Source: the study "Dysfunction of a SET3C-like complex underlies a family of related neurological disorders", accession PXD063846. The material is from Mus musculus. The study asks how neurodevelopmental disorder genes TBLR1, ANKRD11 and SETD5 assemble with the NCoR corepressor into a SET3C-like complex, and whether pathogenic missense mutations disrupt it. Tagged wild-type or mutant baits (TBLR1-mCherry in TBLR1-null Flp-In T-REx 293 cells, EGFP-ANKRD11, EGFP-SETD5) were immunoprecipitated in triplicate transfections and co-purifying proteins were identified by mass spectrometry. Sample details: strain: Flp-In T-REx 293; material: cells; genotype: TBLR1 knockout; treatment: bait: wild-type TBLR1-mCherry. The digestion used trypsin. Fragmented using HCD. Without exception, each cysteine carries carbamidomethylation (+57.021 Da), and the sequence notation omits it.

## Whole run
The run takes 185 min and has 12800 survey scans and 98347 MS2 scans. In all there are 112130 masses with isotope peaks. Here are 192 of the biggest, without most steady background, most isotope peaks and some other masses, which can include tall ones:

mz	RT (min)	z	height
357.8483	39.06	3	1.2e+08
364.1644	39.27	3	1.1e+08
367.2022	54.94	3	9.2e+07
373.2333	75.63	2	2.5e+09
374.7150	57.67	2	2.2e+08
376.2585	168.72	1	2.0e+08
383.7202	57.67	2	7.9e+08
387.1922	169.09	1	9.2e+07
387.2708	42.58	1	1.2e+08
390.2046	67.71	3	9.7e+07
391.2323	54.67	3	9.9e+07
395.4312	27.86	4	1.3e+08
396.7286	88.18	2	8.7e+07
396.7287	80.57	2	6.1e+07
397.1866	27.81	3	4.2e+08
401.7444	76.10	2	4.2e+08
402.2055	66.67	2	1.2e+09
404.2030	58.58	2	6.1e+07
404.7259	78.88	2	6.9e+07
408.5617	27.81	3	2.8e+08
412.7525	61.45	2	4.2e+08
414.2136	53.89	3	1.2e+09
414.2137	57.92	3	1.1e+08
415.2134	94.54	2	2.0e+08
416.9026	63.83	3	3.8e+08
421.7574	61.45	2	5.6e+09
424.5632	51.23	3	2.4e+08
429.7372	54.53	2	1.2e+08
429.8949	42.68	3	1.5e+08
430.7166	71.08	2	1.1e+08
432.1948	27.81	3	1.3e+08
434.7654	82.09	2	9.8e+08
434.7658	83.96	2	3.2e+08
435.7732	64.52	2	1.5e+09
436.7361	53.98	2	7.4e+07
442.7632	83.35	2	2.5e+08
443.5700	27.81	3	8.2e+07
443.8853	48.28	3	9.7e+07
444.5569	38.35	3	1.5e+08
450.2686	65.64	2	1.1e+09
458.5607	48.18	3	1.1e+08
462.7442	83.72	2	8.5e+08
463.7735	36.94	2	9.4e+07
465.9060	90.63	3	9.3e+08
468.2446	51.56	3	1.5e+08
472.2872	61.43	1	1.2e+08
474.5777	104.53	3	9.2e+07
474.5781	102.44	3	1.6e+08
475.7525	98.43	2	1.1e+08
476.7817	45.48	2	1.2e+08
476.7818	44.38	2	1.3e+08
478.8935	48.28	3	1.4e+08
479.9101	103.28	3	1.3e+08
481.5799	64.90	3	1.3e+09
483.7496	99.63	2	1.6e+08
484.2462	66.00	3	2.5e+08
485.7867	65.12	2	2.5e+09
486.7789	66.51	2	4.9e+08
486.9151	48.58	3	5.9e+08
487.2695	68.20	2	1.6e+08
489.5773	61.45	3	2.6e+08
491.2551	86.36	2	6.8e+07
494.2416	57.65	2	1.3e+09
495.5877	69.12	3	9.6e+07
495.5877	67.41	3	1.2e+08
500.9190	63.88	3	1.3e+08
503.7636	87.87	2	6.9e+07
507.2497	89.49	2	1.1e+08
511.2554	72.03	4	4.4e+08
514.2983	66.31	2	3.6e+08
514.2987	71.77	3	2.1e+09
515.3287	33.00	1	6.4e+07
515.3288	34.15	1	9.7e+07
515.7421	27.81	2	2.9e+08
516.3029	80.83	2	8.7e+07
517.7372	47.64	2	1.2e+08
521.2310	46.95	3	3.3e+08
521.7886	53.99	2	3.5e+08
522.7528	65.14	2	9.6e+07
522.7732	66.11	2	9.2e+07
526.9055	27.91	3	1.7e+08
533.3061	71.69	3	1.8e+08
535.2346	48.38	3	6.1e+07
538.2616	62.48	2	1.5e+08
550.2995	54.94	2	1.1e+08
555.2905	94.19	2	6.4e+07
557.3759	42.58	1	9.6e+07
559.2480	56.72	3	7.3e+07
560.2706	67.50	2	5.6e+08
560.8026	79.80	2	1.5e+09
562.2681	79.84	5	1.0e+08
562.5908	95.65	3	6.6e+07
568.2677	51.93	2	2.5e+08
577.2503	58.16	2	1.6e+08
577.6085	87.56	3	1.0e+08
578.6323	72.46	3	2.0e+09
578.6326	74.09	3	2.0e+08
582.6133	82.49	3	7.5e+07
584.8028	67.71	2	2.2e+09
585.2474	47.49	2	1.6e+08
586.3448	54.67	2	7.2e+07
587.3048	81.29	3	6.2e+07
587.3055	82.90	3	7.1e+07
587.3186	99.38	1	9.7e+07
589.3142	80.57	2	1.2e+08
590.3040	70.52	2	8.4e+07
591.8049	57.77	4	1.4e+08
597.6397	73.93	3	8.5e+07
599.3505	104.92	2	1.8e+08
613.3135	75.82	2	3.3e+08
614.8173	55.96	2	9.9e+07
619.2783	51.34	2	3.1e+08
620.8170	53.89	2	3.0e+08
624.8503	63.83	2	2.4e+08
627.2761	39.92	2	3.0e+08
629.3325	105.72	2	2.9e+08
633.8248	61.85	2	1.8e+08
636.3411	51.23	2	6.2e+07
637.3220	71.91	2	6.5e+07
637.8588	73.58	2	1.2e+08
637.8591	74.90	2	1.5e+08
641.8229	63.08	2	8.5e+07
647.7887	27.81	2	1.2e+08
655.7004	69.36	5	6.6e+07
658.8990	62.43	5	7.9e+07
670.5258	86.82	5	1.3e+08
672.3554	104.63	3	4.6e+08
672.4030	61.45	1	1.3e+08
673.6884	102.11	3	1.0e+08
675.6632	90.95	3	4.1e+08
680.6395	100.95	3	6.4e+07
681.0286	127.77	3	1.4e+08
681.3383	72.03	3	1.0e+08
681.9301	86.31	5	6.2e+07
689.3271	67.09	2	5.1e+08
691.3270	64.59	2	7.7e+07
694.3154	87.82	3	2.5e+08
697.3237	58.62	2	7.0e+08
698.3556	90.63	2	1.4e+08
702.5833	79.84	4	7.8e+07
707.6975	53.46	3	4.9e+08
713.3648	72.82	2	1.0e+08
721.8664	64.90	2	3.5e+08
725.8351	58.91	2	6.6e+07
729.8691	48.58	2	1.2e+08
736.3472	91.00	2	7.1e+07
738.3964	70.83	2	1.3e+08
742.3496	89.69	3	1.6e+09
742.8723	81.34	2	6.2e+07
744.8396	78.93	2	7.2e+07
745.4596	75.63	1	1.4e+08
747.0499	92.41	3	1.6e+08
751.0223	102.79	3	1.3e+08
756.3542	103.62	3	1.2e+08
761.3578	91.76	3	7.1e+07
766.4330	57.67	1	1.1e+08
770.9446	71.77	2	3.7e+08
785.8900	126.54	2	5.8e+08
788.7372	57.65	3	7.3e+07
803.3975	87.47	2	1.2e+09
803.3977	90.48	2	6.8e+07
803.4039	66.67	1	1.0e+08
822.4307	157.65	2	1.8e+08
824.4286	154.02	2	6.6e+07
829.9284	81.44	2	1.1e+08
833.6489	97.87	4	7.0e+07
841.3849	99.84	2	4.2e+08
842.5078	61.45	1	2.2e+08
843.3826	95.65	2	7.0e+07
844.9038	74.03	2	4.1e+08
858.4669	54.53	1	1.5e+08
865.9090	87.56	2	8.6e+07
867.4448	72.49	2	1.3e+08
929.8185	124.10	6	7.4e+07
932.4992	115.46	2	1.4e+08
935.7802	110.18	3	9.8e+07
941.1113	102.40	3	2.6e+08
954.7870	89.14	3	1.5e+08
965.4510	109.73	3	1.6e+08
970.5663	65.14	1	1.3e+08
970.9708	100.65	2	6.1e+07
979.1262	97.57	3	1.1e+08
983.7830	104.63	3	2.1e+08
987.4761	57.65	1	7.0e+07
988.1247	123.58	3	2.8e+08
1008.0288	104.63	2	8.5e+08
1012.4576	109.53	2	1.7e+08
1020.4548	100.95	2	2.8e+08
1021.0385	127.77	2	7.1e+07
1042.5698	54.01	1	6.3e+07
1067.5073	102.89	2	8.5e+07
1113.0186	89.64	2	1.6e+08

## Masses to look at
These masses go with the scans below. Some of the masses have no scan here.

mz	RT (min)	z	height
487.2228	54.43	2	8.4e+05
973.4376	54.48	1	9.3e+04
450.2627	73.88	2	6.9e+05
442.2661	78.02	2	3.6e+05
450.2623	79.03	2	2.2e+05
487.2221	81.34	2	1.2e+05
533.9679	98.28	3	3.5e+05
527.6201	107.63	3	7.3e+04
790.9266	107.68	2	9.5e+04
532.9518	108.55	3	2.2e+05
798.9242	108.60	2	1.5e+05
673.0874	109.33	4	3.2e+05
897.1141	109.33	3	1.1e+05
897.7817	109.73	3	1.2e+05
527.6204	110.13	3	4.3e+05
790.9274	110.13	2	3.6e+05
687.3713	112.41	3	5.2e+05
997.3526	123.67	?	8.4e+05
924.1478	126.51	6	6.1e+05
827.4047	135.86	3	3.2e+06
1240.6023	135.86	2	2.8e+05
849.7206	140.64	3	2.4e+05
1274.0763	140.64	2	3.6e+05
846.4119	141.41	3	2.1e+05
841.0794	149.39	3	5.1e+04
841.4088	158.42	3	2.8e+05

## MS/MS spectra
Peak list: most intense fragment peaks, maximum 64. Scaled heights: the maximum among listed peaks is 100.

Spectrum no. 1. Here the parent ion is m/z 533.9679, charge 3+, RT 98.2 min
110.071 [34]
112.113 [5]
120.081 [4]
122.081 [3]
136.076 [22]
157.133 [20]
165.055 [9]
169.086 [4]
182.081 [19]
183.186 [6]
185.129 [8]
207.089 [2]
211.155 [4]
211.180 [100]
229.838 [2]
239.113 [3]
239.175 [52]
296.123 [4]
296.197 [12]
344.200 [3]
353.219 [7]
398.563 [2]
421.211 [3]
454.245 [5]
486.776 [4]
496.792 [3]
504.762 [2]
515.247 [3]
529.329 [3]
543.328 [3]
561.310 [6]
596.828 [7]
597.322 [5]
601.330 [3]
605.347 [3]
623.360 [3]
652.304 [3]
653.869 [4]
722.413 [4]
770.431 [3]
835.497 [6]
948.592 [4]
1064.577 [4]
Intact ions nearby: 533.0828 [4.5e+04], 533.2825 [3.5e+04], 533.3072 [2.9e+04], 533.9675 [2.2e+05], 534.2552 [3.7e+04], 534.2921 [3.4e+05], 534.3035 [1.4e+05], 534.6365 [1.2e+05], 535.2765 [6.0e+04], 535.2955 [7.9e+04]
Peaks accounted for:
182.081  y1
515.247  y4
652.304  y5
1064.577  y9
601.330  y10 2+
185.129  b2
623.360  b6
835.497  b8
948.592  b9
543.328  b10 2+
605.347  b6-H2O
157.133  a2
110.071  Imm-H
136.076  Imm-Y
Possible identities: {"LALTHSLVLHYGLY": "99%"}

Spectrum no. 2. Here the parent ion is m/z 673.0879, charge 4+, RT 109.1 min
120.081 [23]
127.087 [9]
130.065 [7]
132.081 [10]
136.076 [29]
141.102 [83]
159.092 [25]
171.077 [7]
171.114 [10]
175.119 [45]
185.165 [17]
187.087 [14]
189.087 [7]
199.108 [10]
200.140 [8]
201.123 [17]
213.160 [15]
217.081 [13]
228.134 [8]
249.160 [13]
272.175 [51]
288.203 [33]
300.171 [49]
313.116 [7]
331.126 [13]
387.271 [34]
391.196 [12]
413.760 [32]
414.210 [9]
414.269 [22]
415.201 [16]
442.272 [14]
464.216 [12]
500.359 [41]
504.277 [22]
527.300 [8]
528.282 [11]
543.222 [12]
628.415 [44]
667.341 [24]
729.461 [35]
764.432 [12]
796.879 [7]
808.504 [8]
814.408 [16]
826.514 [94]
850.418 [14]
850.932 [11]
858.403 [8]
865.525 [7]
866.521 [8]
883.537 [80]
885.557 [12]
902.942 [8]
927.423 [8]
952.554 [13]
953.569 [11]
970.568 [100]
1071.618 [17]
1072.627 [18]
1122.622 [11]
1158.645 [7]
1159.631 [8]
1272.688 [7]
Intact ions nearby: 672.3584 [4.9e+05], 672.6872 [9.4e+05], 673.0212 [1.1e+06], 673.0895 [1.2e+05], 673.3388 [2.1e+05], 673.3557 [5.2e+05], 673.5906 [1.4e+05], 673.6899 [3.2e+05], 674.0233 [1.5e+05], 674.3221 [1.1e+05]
Peaks accounted for:
175.119  y1
391.196  y3
504.277  y4
667.341  y5
814.408  y6
213.160  b2
902.942  b16 2+
185.165  a2
120.081  Imm-F
136.076  Imm-Y
Possible identities: {"VLYIDIDIHHGDGVQEAFYLTDR": "90%"}

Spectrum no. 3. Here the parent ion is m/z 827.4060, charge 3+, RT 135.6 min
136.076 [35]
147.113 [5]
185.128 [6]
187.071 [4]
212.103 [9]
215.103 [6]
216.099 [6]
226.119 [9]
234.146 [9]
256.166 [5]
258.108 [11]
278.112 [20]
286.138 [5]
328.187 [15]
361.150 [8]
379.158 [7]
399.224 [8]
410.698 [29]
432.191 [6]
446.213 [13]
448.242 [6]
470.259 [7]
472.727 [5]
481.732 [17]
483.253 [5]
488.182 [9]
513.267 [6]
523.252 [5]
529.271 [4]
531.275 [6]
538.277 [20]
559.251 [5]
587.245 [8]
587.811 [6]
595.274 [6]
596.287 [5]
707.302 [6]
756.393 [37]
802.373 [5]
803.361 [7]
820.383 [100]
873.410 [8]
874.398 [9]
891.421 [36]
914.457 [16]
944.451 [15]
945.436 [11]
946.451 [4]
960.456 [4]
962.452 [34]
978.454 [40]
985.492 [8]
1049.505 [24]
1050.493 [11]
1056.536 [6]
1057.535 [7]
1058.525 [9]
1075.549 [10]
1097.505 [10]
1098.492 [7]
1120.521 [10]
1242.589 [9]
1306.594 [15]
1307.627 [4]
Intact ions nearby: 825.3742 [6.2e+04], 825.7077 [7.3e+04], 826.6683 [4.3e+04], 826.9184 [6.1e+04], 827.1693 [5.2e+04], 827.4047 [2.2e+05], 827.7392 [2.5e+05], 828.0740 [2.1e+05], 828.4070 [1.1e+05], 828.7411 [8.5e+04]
Peaks accounted for:
147.113  y1
234.146  y2
448.242  y4
595.274  y5
410.698  y7 2+
446.213  y8 2+
978.454  y9
1049.505  y10
1120.521  y11
596.287  y12 2+
1306.594  y13
278.112  b2
379.158  b3
707.302  b7
820.383  b8
891.421  b9
962.452  b10
1075.549  b11
531.275  y5-CH4SO
756.393  y7-CH4SO
960.456  y9-H2O
985.492  y10-CH4SO
1056.536  y11-CH4SO
1242.589  y13-CH4SO
914.457  y19-NH3 2+
361.150  b3-H2O
432.191  b4-H2O
802.373  b8-H2O
803.361  b8-NH3
873.410  b9-H2O
874.398  b9-NH3
944.451  b10-H2O
945.436  b10-NH3
1057.535  b11-H2O
1058.525  b11-NH3
185.128  int(AL)
187.071  int(AD)
215.103  int(VD)
216.099  int(NT)
226.119  int(PQ)
256.166  int(ALA)
258.108  int(AAD)
286.138  int(VDA)
328.187  int(LVD)
399.224  int(ALVD)
488.182  int(PQM(ox)D)
587.245  int(PQM(ox)DV)
136.076  Imm-Y
Possible identities: {"YNTAADALAALVDAAASAPQM(ox)DVSK": "99%"}

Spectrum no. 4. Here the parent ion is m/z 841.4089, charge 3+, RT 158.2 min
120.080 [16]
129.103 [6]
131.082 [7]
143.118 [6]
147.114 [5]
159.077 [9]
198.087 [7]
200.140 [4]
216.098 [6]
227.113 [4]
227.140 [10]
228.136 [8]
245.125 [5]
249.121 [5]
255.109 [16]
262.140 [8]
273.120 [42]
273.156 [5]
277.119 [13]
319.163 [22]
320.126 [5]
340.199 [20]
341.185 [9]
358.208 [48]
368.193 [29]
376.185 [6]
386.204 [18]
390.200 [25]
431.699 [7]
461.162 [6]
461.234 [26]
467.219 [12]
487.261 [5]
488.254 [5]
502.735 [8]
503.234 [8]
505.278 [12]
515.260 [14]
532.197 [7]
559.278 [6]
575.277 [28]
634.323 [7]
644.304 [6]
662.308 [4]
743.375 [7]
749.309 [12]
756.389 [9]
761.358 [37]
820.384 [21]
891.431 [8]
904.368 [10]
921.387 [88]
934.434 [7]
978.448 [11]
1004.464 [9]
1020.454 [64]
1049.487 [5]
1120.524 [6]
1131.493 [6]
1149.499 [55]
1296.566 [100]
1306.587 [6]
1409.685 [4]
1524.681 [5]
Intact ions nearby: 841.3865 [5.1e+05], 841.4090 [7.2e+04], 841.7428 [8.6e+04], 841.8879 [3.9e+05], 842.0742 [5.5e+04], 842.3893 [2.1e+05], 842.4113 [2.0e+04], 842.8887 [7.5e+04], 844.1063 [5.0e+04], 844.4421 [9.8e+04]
Peaks accounted for:
147.114  y1
820.384  y7
891.431  y8
978.448  y9
1049.487  y10
1120.524  y11
1306.587  y13
320.126  b2
749.309  b7
1004.464  b10
129.103  y1-H2O
756.389  y7-CH4SO
Possible identities: {"(ac)-YNTAADALAALVDAAASAPQM(ox)DVSK": "30%", "something unlisted": "70%"}

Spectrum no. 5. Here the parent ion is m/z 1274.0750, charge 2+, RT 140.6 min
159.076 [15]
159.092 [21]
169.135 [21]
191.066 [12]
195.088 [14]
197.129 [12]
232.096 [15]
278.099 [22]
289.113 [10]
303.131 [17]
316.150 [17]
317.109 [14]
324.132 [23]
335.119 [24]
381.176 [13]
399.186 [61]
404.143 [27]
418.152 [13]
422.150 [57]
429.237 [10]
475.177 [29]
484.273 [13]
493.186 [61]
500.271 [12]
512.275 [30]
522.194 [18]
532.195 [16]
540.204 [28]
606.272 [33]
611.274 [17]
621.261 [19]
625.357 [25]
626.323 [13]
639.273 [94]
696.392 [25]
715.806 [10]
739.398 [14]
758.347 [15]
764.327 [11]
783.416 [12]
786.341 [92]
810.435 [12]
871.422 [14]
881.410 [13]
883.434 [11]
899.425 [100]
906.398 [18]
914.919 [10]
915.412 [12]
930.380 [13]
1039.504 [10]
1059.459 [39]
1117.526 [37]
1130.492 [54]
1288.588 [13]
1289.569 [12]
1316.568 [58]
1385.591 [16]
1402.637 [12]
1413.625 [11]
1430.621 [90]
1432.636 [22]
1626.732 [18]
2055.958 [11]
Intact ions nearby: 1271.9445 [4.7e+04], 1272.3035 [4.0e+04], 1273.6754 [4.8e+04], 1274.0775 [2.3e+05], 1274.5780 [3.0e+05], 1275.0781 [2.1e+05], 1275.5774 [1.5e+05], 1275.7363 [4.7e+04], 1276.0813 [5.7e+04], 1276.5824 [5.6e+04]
Peaks accounted for:
191.066  y2
278.099  y3
335.119  y4
422.150  y5
493.186  y6
606.272  y7
1117.526  y12
195.088  b2
324.132  b3
540.204  b5
639.273  b6
786.341  b7
899.425  b8
1059.459  b9
1130.492  b10
1316.568  b11
1430.621  b12
715.806  b12 2+
764.327  b13 2+
1626.732  b14
317.109  y4-H2O
404.143  y5-H2O
475.177  y6-H2O
522.194  b5-H2O
621.261  b6-H2O
881.410  b8-H2O
906.398  b16-NH3 2+
611.274  a6
758.347  a7
159.076  int(AS)
169.135  int(PV-CO)
197.129  int(PV)
289.113  int(SGSG)
303.131  int(ASGS)
316.150  int(SEV)
399.186  int(PVSD)
418.152  int(CAW)
429.237  int(SDLL)
532.195  int(CAWN)
625.357  int(PVSDLL)
159.092  Imm-W
Possible identities: {"GHESEVFICAWNPVSDLLASGSGD": "99%"}

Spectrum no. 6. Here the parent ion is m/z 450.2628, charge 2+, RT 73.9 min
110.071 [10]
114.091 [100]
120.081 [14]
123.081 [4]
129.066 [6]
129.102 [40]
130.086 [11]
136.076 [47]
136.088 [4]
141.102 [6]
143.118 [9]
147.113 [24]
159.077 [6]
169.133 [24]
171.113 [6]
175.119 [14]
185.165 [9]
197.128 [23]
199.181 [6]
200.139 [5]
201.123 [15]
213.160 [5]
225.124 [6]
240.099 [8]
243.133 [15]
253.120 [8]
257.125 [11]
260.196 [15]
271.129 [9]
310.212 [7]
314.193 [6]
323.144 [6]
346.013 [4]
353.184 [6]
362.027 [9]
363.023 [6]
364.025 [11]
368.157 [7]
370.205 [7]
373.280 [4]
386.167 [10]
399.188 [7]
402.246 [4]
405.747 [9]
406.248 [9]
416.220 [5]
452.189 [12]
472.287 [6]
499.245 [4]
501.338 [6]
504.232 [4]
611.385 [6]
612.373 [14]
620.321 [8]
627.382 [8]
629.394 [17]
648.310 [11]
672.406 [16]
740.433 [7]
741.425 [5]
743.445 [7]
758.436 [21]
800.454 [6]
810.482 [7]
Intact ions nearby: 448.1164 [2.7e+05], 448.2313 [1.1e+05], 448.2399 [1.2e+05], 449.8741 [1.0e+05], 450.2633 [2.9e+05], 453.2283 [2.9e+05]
Peaks accounted for:
147.113  y1
260.196  y2
373.280  y3
501.338  y4
629.394  y5
758.436  y6
271.129  b2
399.188  b3
129.102  y1-H2O
130.086  y1-NH3
612.373  y5-NH3
740.433  y6-H2O
253.120  b2-H2O
114.091  a1
243.133  a2
368.157  int(EQQ-H2O)
370.205  int(QQI)
386.167  int(EQQ)
Possible identities: {"(ac)-VEQQILK": "85%", "something unlisted": "15%"}

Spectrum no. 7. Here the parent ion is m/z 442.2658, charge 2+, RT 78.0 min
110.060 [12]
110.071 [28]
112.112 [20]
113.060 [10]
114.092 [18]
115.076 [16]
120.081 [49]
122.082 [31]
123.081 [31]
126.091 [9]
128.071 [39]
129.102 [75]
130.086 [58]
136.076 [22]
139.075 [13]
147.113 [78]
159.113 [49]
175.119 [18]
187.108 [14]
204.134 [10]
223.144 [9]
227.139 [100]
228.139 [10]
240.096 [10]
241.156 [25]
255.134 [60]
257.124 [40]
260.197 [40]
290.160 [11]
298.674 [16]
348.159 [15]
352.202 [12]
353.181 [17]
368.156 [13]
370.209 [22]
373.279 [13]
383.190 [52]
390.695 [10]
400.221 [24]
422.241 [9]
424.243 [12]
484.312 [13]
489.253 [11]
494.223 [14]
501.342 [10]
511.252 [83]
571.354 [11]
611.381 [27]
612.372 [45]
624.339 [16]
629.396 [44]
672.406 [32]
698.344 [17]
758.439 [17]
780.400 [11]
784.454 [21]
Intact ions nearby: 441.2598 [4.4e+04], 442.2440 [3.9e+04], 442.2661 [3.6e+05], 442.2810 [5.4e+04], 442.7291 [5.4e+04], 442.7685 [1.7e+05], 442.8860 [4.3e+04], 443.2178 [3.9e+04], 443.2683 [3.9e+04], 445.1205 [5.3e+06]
Relative to scan 6, this peptide measures about 15.99 Da lighter. Recurring here: scan 6's y1, y2, y3, y4, y5 and y6. Shifted by that mass: scan 6's b2 to 255.134, b3 to 383.190.
Peaks accounted for:
147.113  y1
260.197  y2
373.279  y3
501.342  y4
629.396  y5
758.439  y6
126.091  b1
255.134  b2
383.190  b3
511.252  b4
624.339  b5
129.102  y1-H2O
130.086  y1-NH3
484.312  y4-NH3
612.372  y5-NH3
494.223  b4-NH3
227.139  a2
257.124  int(QQ)
370.209  int(QQI)
Possible identities: {"(+26)-VEQQILK": "90%"}

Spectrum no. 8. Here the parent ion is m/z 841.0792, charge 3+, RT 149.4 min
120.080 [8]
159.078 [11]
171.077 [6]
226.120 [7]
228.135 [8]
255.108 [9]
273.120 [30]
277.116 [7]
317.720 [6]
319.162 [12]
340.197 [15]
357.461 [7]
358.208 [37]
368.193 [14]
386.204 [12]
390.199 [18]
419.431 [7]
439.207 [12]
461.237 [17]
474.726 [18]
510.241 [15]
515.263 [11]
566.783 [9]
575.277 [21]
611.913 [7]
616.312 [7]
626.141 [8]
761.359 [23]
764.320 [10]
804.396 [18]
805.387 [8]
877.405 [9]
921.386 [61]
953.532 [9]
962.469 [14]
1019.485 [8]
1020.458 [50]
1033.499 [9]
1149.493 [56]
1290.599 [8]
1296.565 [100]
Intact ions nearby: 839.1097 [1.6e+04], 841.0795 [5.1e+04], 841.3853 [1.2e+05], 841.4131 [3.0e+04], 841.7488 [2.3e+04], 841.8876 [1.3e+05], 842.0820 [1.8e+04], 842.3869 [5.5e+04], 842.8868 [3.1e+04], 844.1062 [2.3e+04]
Peaks accounted for: no ion series assigned
Possible identities: unidentified

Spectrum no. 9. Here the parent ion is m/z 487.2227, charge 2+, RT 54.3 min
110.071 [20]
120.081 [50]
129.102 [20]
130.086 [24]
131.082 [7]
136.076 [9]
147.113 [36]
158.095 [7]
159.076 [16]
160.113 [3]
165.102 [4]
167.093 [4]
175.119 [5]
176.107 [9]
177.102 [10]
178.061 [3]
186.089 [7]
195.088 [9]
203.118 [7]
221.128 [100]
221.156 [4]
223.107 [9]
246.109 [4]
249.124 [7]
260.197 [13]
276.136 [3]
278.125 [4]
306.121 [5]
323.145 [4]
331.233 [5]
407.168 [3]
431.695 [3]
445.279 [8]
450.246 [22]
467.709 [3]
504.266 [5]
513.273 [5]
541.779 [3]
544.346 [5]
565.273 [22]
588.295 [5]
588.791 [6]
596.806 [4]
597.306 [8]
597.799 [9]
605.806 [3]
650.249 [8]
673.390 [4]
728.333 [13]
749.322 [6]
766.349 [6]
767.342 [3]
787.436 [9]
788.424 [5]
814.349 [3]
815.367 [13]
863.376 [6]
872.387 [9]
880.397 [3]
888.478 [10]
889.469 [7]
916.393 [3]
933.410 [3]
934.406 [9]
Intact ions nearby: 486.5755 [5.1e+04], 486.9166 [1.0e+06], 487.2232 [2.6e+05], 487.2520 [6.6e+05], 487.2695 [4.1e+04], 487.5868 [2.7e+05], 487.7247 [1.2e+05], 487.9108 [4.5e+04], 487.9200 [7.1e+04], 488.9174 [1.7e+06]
Peaks accounted for:
175.119  y1
450.246  y4
565.273  y5
728.333  y6
815.367  y7
872.387  y8
159.076  b2
246.109  b3
158.095  y1-NH3
131.082  a2
276.136  int(GFA)
120.081  Imm-F
136.076  Imm-Y
Possible identities: {"TGSYDGFAR": "99%"}

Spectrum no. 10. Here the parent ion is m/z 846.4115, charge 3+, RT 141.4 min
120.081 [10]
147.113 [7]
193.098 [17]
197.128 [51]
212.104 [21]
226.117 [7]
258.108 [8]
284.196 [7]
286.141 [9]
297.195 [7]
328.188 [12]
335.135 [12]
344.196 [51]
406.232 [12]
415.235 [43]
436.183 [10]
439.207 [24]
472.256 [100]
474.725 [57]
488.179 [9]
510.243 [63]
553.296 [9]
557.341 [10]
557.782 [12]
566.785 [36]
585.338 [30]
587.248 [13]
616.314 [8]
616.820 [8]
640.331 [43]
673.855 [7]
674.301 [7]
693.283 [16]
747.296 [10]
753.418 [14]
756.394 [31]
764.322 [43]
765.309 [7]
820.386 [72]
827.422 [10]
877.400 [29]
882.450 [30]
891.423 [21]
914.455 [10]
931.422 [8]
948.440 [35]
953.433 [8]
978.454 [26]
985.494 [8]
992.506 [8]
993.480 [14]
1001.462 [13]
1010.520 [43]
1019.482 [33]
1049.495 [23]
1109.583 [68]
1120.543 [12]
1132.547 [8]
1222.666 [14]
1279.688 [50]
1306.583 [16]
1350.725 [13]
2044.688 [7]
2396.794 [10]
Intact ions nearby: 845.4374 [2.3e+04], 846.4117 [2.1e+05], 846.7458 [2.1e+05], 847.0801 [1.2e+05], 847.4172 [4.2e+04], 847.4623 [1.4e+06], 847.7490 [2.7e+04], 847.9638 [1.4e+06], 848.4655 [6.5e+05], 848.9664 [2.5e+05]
Peaks accounted for: no ion series assigned
Possible identities: unassigned

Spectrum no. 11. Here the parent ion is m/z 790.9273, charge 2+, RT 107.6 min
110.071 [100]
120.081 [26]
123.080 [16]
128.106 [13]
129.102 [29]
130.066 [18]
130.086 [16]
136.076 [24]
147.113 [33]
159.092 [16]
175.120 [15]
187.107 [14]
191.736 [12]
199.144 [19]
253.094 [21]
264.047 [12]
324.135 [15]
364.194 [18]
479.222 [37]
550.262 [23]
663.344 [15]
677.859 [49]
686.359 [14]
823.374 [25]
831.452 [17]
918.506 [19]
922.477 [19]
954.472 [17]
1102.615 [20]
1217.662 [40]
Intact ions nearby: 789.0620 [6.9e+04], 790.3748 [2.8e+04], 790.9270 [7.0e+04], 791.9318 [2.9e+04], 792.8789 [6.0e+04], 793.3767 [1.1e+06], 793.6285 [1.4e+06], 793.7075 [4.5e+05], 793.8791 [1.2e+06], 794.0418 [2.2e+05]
Peaks accounted for:
147.113  y1
918.506  y8
1102.615  y10
1217.662  y11
677.859  y12 2+
364.194  b3
479.222  b4
550.262  b5
663.344  b6
823.374  b7
129.102  y1-H2O
130.086  y1-NH3
199.144  a2
253.094  int(HD)
110.071  Imm-H
Possible identities: {"(+26)-SLHDALCVLAQTVK": "85%", "something unlisted": "15%"}

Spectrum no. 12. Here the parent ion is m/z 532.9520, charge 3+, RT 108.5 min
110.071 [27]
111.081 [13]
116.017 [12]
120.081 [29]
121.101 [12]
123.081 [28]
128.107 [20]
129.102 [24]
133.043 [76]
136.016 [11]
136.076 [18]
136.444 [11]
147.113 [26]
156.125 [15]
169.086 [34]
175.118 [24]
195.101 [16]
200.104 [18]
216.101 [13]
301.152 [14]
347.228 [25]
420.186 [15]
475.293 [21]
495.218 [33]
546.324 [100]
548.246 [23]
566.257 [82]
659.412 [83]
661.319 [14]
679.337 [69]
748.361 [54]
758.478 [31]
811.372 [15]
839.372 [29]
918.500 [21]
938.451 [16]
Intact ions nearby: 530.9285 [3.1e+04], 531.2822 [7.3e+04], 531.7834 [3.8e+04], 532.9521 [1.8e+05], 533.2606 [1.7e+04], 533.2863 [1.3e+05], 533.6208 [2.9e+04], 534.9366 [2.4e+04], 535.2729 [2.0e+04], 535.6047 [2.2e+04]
Relative to scan 11, this peptide measures about 15.99 Da heavier. The peaks in common include that scan's y1 and y8. Moved by the same mass: scan 11's b4 to 495.218, b5 to 566.257, b6 to 679.337, b7 to 839.372.
Peaks accounted for:
147.113  y1
347.228  y3
475.293  y4
546.324  y5
659.412  y6
758.478  y7
918.500  y8
495.218  b4
566.257  b5
679.337  b6
839.372  b7
420.186  b7 2+
938.451  b8
129.102  y1-H2O
548.246  b5-H2O
661.319  b6-H2O
811.372  a7
200.104  int(AQ)
301.152  int(AQT)
110.071  Imm-H
133.043  Imm-C(cam)
Possible identities: {"(ac)-SLHDALCVLAQTVK": "85%", "something unlisted": "15%"}

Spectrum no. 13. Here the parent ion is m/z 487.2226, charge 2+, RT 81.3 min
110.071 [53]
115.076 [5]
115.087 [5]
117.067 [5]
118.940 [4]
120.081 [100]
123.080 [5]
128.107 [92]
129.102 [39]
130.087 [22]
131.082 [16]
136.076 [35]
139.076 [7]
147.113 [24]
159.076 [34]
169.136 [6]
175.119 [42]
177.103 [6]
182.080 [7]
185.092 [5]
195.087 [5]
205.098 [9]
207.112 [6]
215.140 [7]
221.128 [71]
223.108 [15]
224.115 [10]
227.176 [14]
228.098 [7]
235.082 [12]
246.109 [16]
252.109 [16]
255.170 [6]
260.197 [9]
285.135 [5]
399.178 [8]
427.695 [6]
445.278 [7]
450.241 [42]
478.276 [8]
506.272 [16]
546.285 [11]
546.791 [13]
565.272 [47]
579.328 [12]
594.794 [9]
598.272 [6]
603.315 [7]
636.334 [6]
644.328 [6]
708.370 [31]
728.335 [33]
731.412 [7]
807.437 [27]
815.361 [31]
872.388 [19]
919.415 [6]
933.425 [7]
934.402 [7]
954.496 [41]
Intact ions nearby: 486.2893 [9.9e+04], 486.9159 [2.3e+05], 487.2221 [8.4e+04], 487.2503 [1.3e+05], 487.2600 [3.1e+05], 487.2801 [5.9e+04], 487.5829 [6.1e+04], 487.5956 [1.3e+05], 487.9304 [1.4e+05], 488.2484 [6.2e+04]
The same precursor as scan 9, but 27 min later. Shared peaks include that scan's b2, b3, y1, y4, y5, y6, y7 and y8.
Peaks accounted for:
175.119  y1
450.241  y4
565.272  y5
728.335  y6
815.361  y7
872.388  y8
159.076  b2
246.109  b3
399.178  y7-H2O 2+
427.695  y8-H2O 2+
228.098  b3-H2O
131.082  a2
120.081  Imm-F
136.076  Imm-Y
Possible identities: {"TGSYDGFAR": "99%"}

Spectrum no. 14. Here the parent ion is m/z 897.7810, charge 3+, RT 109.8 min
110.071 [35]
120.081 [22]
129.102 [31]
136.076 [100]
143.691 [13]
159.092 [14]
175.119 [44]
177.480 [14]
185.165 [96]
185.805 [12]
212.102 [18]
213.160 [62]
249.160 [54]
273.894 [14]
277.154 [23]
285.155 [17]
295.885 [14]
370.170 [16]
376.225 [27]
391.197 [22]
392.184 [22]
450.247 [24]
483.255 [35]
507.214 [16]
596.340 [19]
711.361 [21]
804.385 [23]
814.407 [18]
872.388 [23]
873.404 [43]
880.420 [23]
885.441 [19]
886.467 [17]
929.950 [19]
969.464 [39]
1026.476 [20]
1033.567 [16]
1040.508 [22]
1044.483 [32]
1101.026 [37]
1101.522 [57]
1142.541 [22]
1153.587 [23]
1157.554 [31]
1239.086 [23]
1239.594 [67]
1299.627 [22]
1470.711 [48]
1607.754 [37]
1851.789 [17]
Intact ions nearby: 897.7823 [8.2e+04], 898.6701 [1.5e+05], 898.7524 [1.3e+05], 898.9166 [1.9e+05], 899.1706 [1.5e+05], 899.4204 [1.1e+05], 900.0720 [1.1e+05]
Peaks accounted for:
175.119  y1
391.197  y3
814.407  y6
885.441  y7
1142.541  y9
1470.711  y13
1607.754  y14
804.385  y14 2+
1101.026  y19 2+
1157.554  y20 2+
1239.086  y21 2+
213.160  b2
376.225  b3
929.950  b17-NH3 2+
185.165  a2
249.160  int(LY-CO)
277.154  int(LY)
285.155  int(GVQ)
392.184  int(YID)
110.071  Imm-H
120.081  Imm-F
136.076  Imm-Y
1101.522  y19 2+ M+1
1239.594  y21 2+ M+1
Possible identities: {"VLYIDIDIHHGDGVQEAFYLTDR selected as M+2": "90%"}

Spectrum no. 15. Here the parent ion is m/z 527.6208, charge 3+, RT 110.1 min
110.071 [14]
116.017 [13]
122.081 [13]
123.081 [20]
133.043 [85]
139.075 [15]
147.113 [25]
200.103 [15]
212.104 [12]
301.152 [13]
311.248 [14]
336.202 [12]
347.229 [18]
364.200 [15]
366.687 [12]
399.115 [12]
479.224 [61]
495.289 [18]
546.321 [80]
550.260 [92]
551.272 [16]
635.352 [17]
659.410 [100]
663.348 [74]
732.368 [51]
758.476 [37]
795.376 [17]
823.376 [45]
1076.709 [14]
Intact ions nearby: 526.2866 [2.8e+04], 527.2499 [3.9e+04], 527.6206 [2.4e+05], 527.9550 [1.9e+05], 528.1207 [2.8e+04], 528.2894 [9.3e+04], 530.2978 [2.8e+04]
The same neutral mass as scan 11, at another charge, but 2 min later. The peaks in common include that scan's b3, b4, b5, b6, b7 and y1.
Peaks accounted for:
147.113  y1
347.229  y3
546.321  y5
659.410  y6
758.476  y7
364.200  b3
479.224  b4
550.260  b5
663.348  b6
823.376  b7
336.202  a3
635.352  a6
795.376  a7
200.103  int(AQ)
301.152  int(AQT)
110.071  Imm-H
133.043  Imm-C(cam)
Possible identities: {"(+26)-SLHDALCVLAQTVK": "90%"}

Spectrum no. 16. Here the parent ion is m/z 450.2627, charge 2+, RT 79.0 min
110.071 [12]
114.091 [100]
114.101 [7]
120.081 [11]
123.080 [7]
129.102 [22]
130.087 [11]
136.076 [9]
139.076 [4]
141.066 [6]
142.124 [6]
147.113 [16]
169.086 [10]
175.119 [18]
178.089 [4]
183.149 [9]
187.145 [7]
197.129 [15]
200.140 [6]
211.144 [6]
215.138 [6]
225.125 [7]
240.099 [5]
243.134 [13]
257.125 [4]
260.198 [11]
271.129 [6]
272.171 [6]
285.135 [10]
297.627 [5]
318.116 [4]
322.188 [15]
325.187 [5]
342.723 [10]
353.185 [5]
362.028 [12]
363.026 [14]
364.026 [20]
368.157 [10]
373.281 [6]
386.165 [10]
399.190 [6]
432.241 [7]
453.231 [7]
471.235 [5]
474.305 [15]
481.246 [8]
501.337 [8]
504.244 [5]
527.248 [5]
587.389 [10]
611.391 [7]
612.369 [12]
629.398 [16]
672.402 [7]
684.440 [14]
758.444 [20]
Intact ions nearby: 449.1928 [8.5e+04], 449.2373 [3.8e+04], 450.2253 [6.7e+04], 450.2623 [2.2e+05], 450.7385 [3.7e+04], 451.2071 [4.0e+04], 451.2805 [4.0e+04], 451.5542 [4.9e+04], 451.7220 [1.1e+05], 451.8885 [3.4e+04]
The same precursor as scan 6, but 5 min later. Recurring here: scan 6's b2, b3, y1, y2, y3, y4, y5 and y6.
Peaks accounted for:
147.113  y1
260.198  y2
373.281  y3
501.337  y4
629.398  y5
758.444  y6
271.129  b2
399.190  b3
527.248  b4
129.102  y1-H2O
130.087  y1-NH3
612.369  y5-NH3
114.091  a1
243.134  a2
368.157  int(EQQ-H2O)
386.165  int(EQQ)
Possible identities: {"(ac)-VEQQILK": "85%", "something unlisted": "15%"}

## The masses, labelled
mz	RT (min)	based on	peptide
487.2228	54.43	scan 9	TGSYDGFAR
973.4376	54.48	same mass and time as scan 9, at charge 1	TGSYDGFAR
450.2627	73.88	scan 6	(ac)-VEQQILK
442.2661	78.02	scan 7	(+26)-VEQQILK
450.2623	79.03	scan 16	(ac)-VEQQILK
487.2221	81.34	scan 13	TGSYDGFAR
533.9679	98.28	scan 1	LALTHSLVLHYGLY
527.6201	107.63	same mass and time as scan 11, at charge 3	(+26)-SLHDALCVLAQTVK
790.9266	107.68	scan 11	(+26)-SLHDALCVLAQTVK
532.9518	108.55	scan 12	(ac)-SLHDALCVLAQTVK
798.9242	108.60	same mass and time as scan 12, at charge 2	(ac)-SLHDALCVLAQTVK
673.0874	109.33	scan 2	VLYIDIDIHHGDGVQEAFYLTDR
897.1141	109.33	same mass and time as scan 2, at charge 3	VLYIDIDIHHGDGVQEAFYLTDR
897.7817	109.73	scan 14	VLYIDIDIHHGDGVQEAFYLTDR selected as M+2
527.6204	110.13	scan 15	(+26)-SLHDALCVLAQTVK
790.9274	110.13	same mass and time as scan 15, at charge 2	(+26)-SLHDALCVLAQTVK
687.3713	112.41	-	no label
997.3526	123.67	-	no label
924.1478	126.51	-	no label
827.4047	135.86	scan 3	YNTAADALAALVDAAASAPQM(ox)DVSK
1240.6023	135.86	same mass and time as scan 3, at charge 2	YNTAADALAALVDAAASAPQM(ox)DVSK
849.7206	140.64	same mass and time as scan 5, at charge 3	GHESEVFICAWNPVSDLLASGSGD
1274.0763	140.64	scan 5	GHESEVFICAWNPVSDLLASGSGD
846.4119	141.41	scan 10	no label
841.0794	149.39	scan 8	no label
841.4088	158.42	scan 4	(ac)-YNTAADALAALVDAAASAPQM(ox)DVSK (only a guess)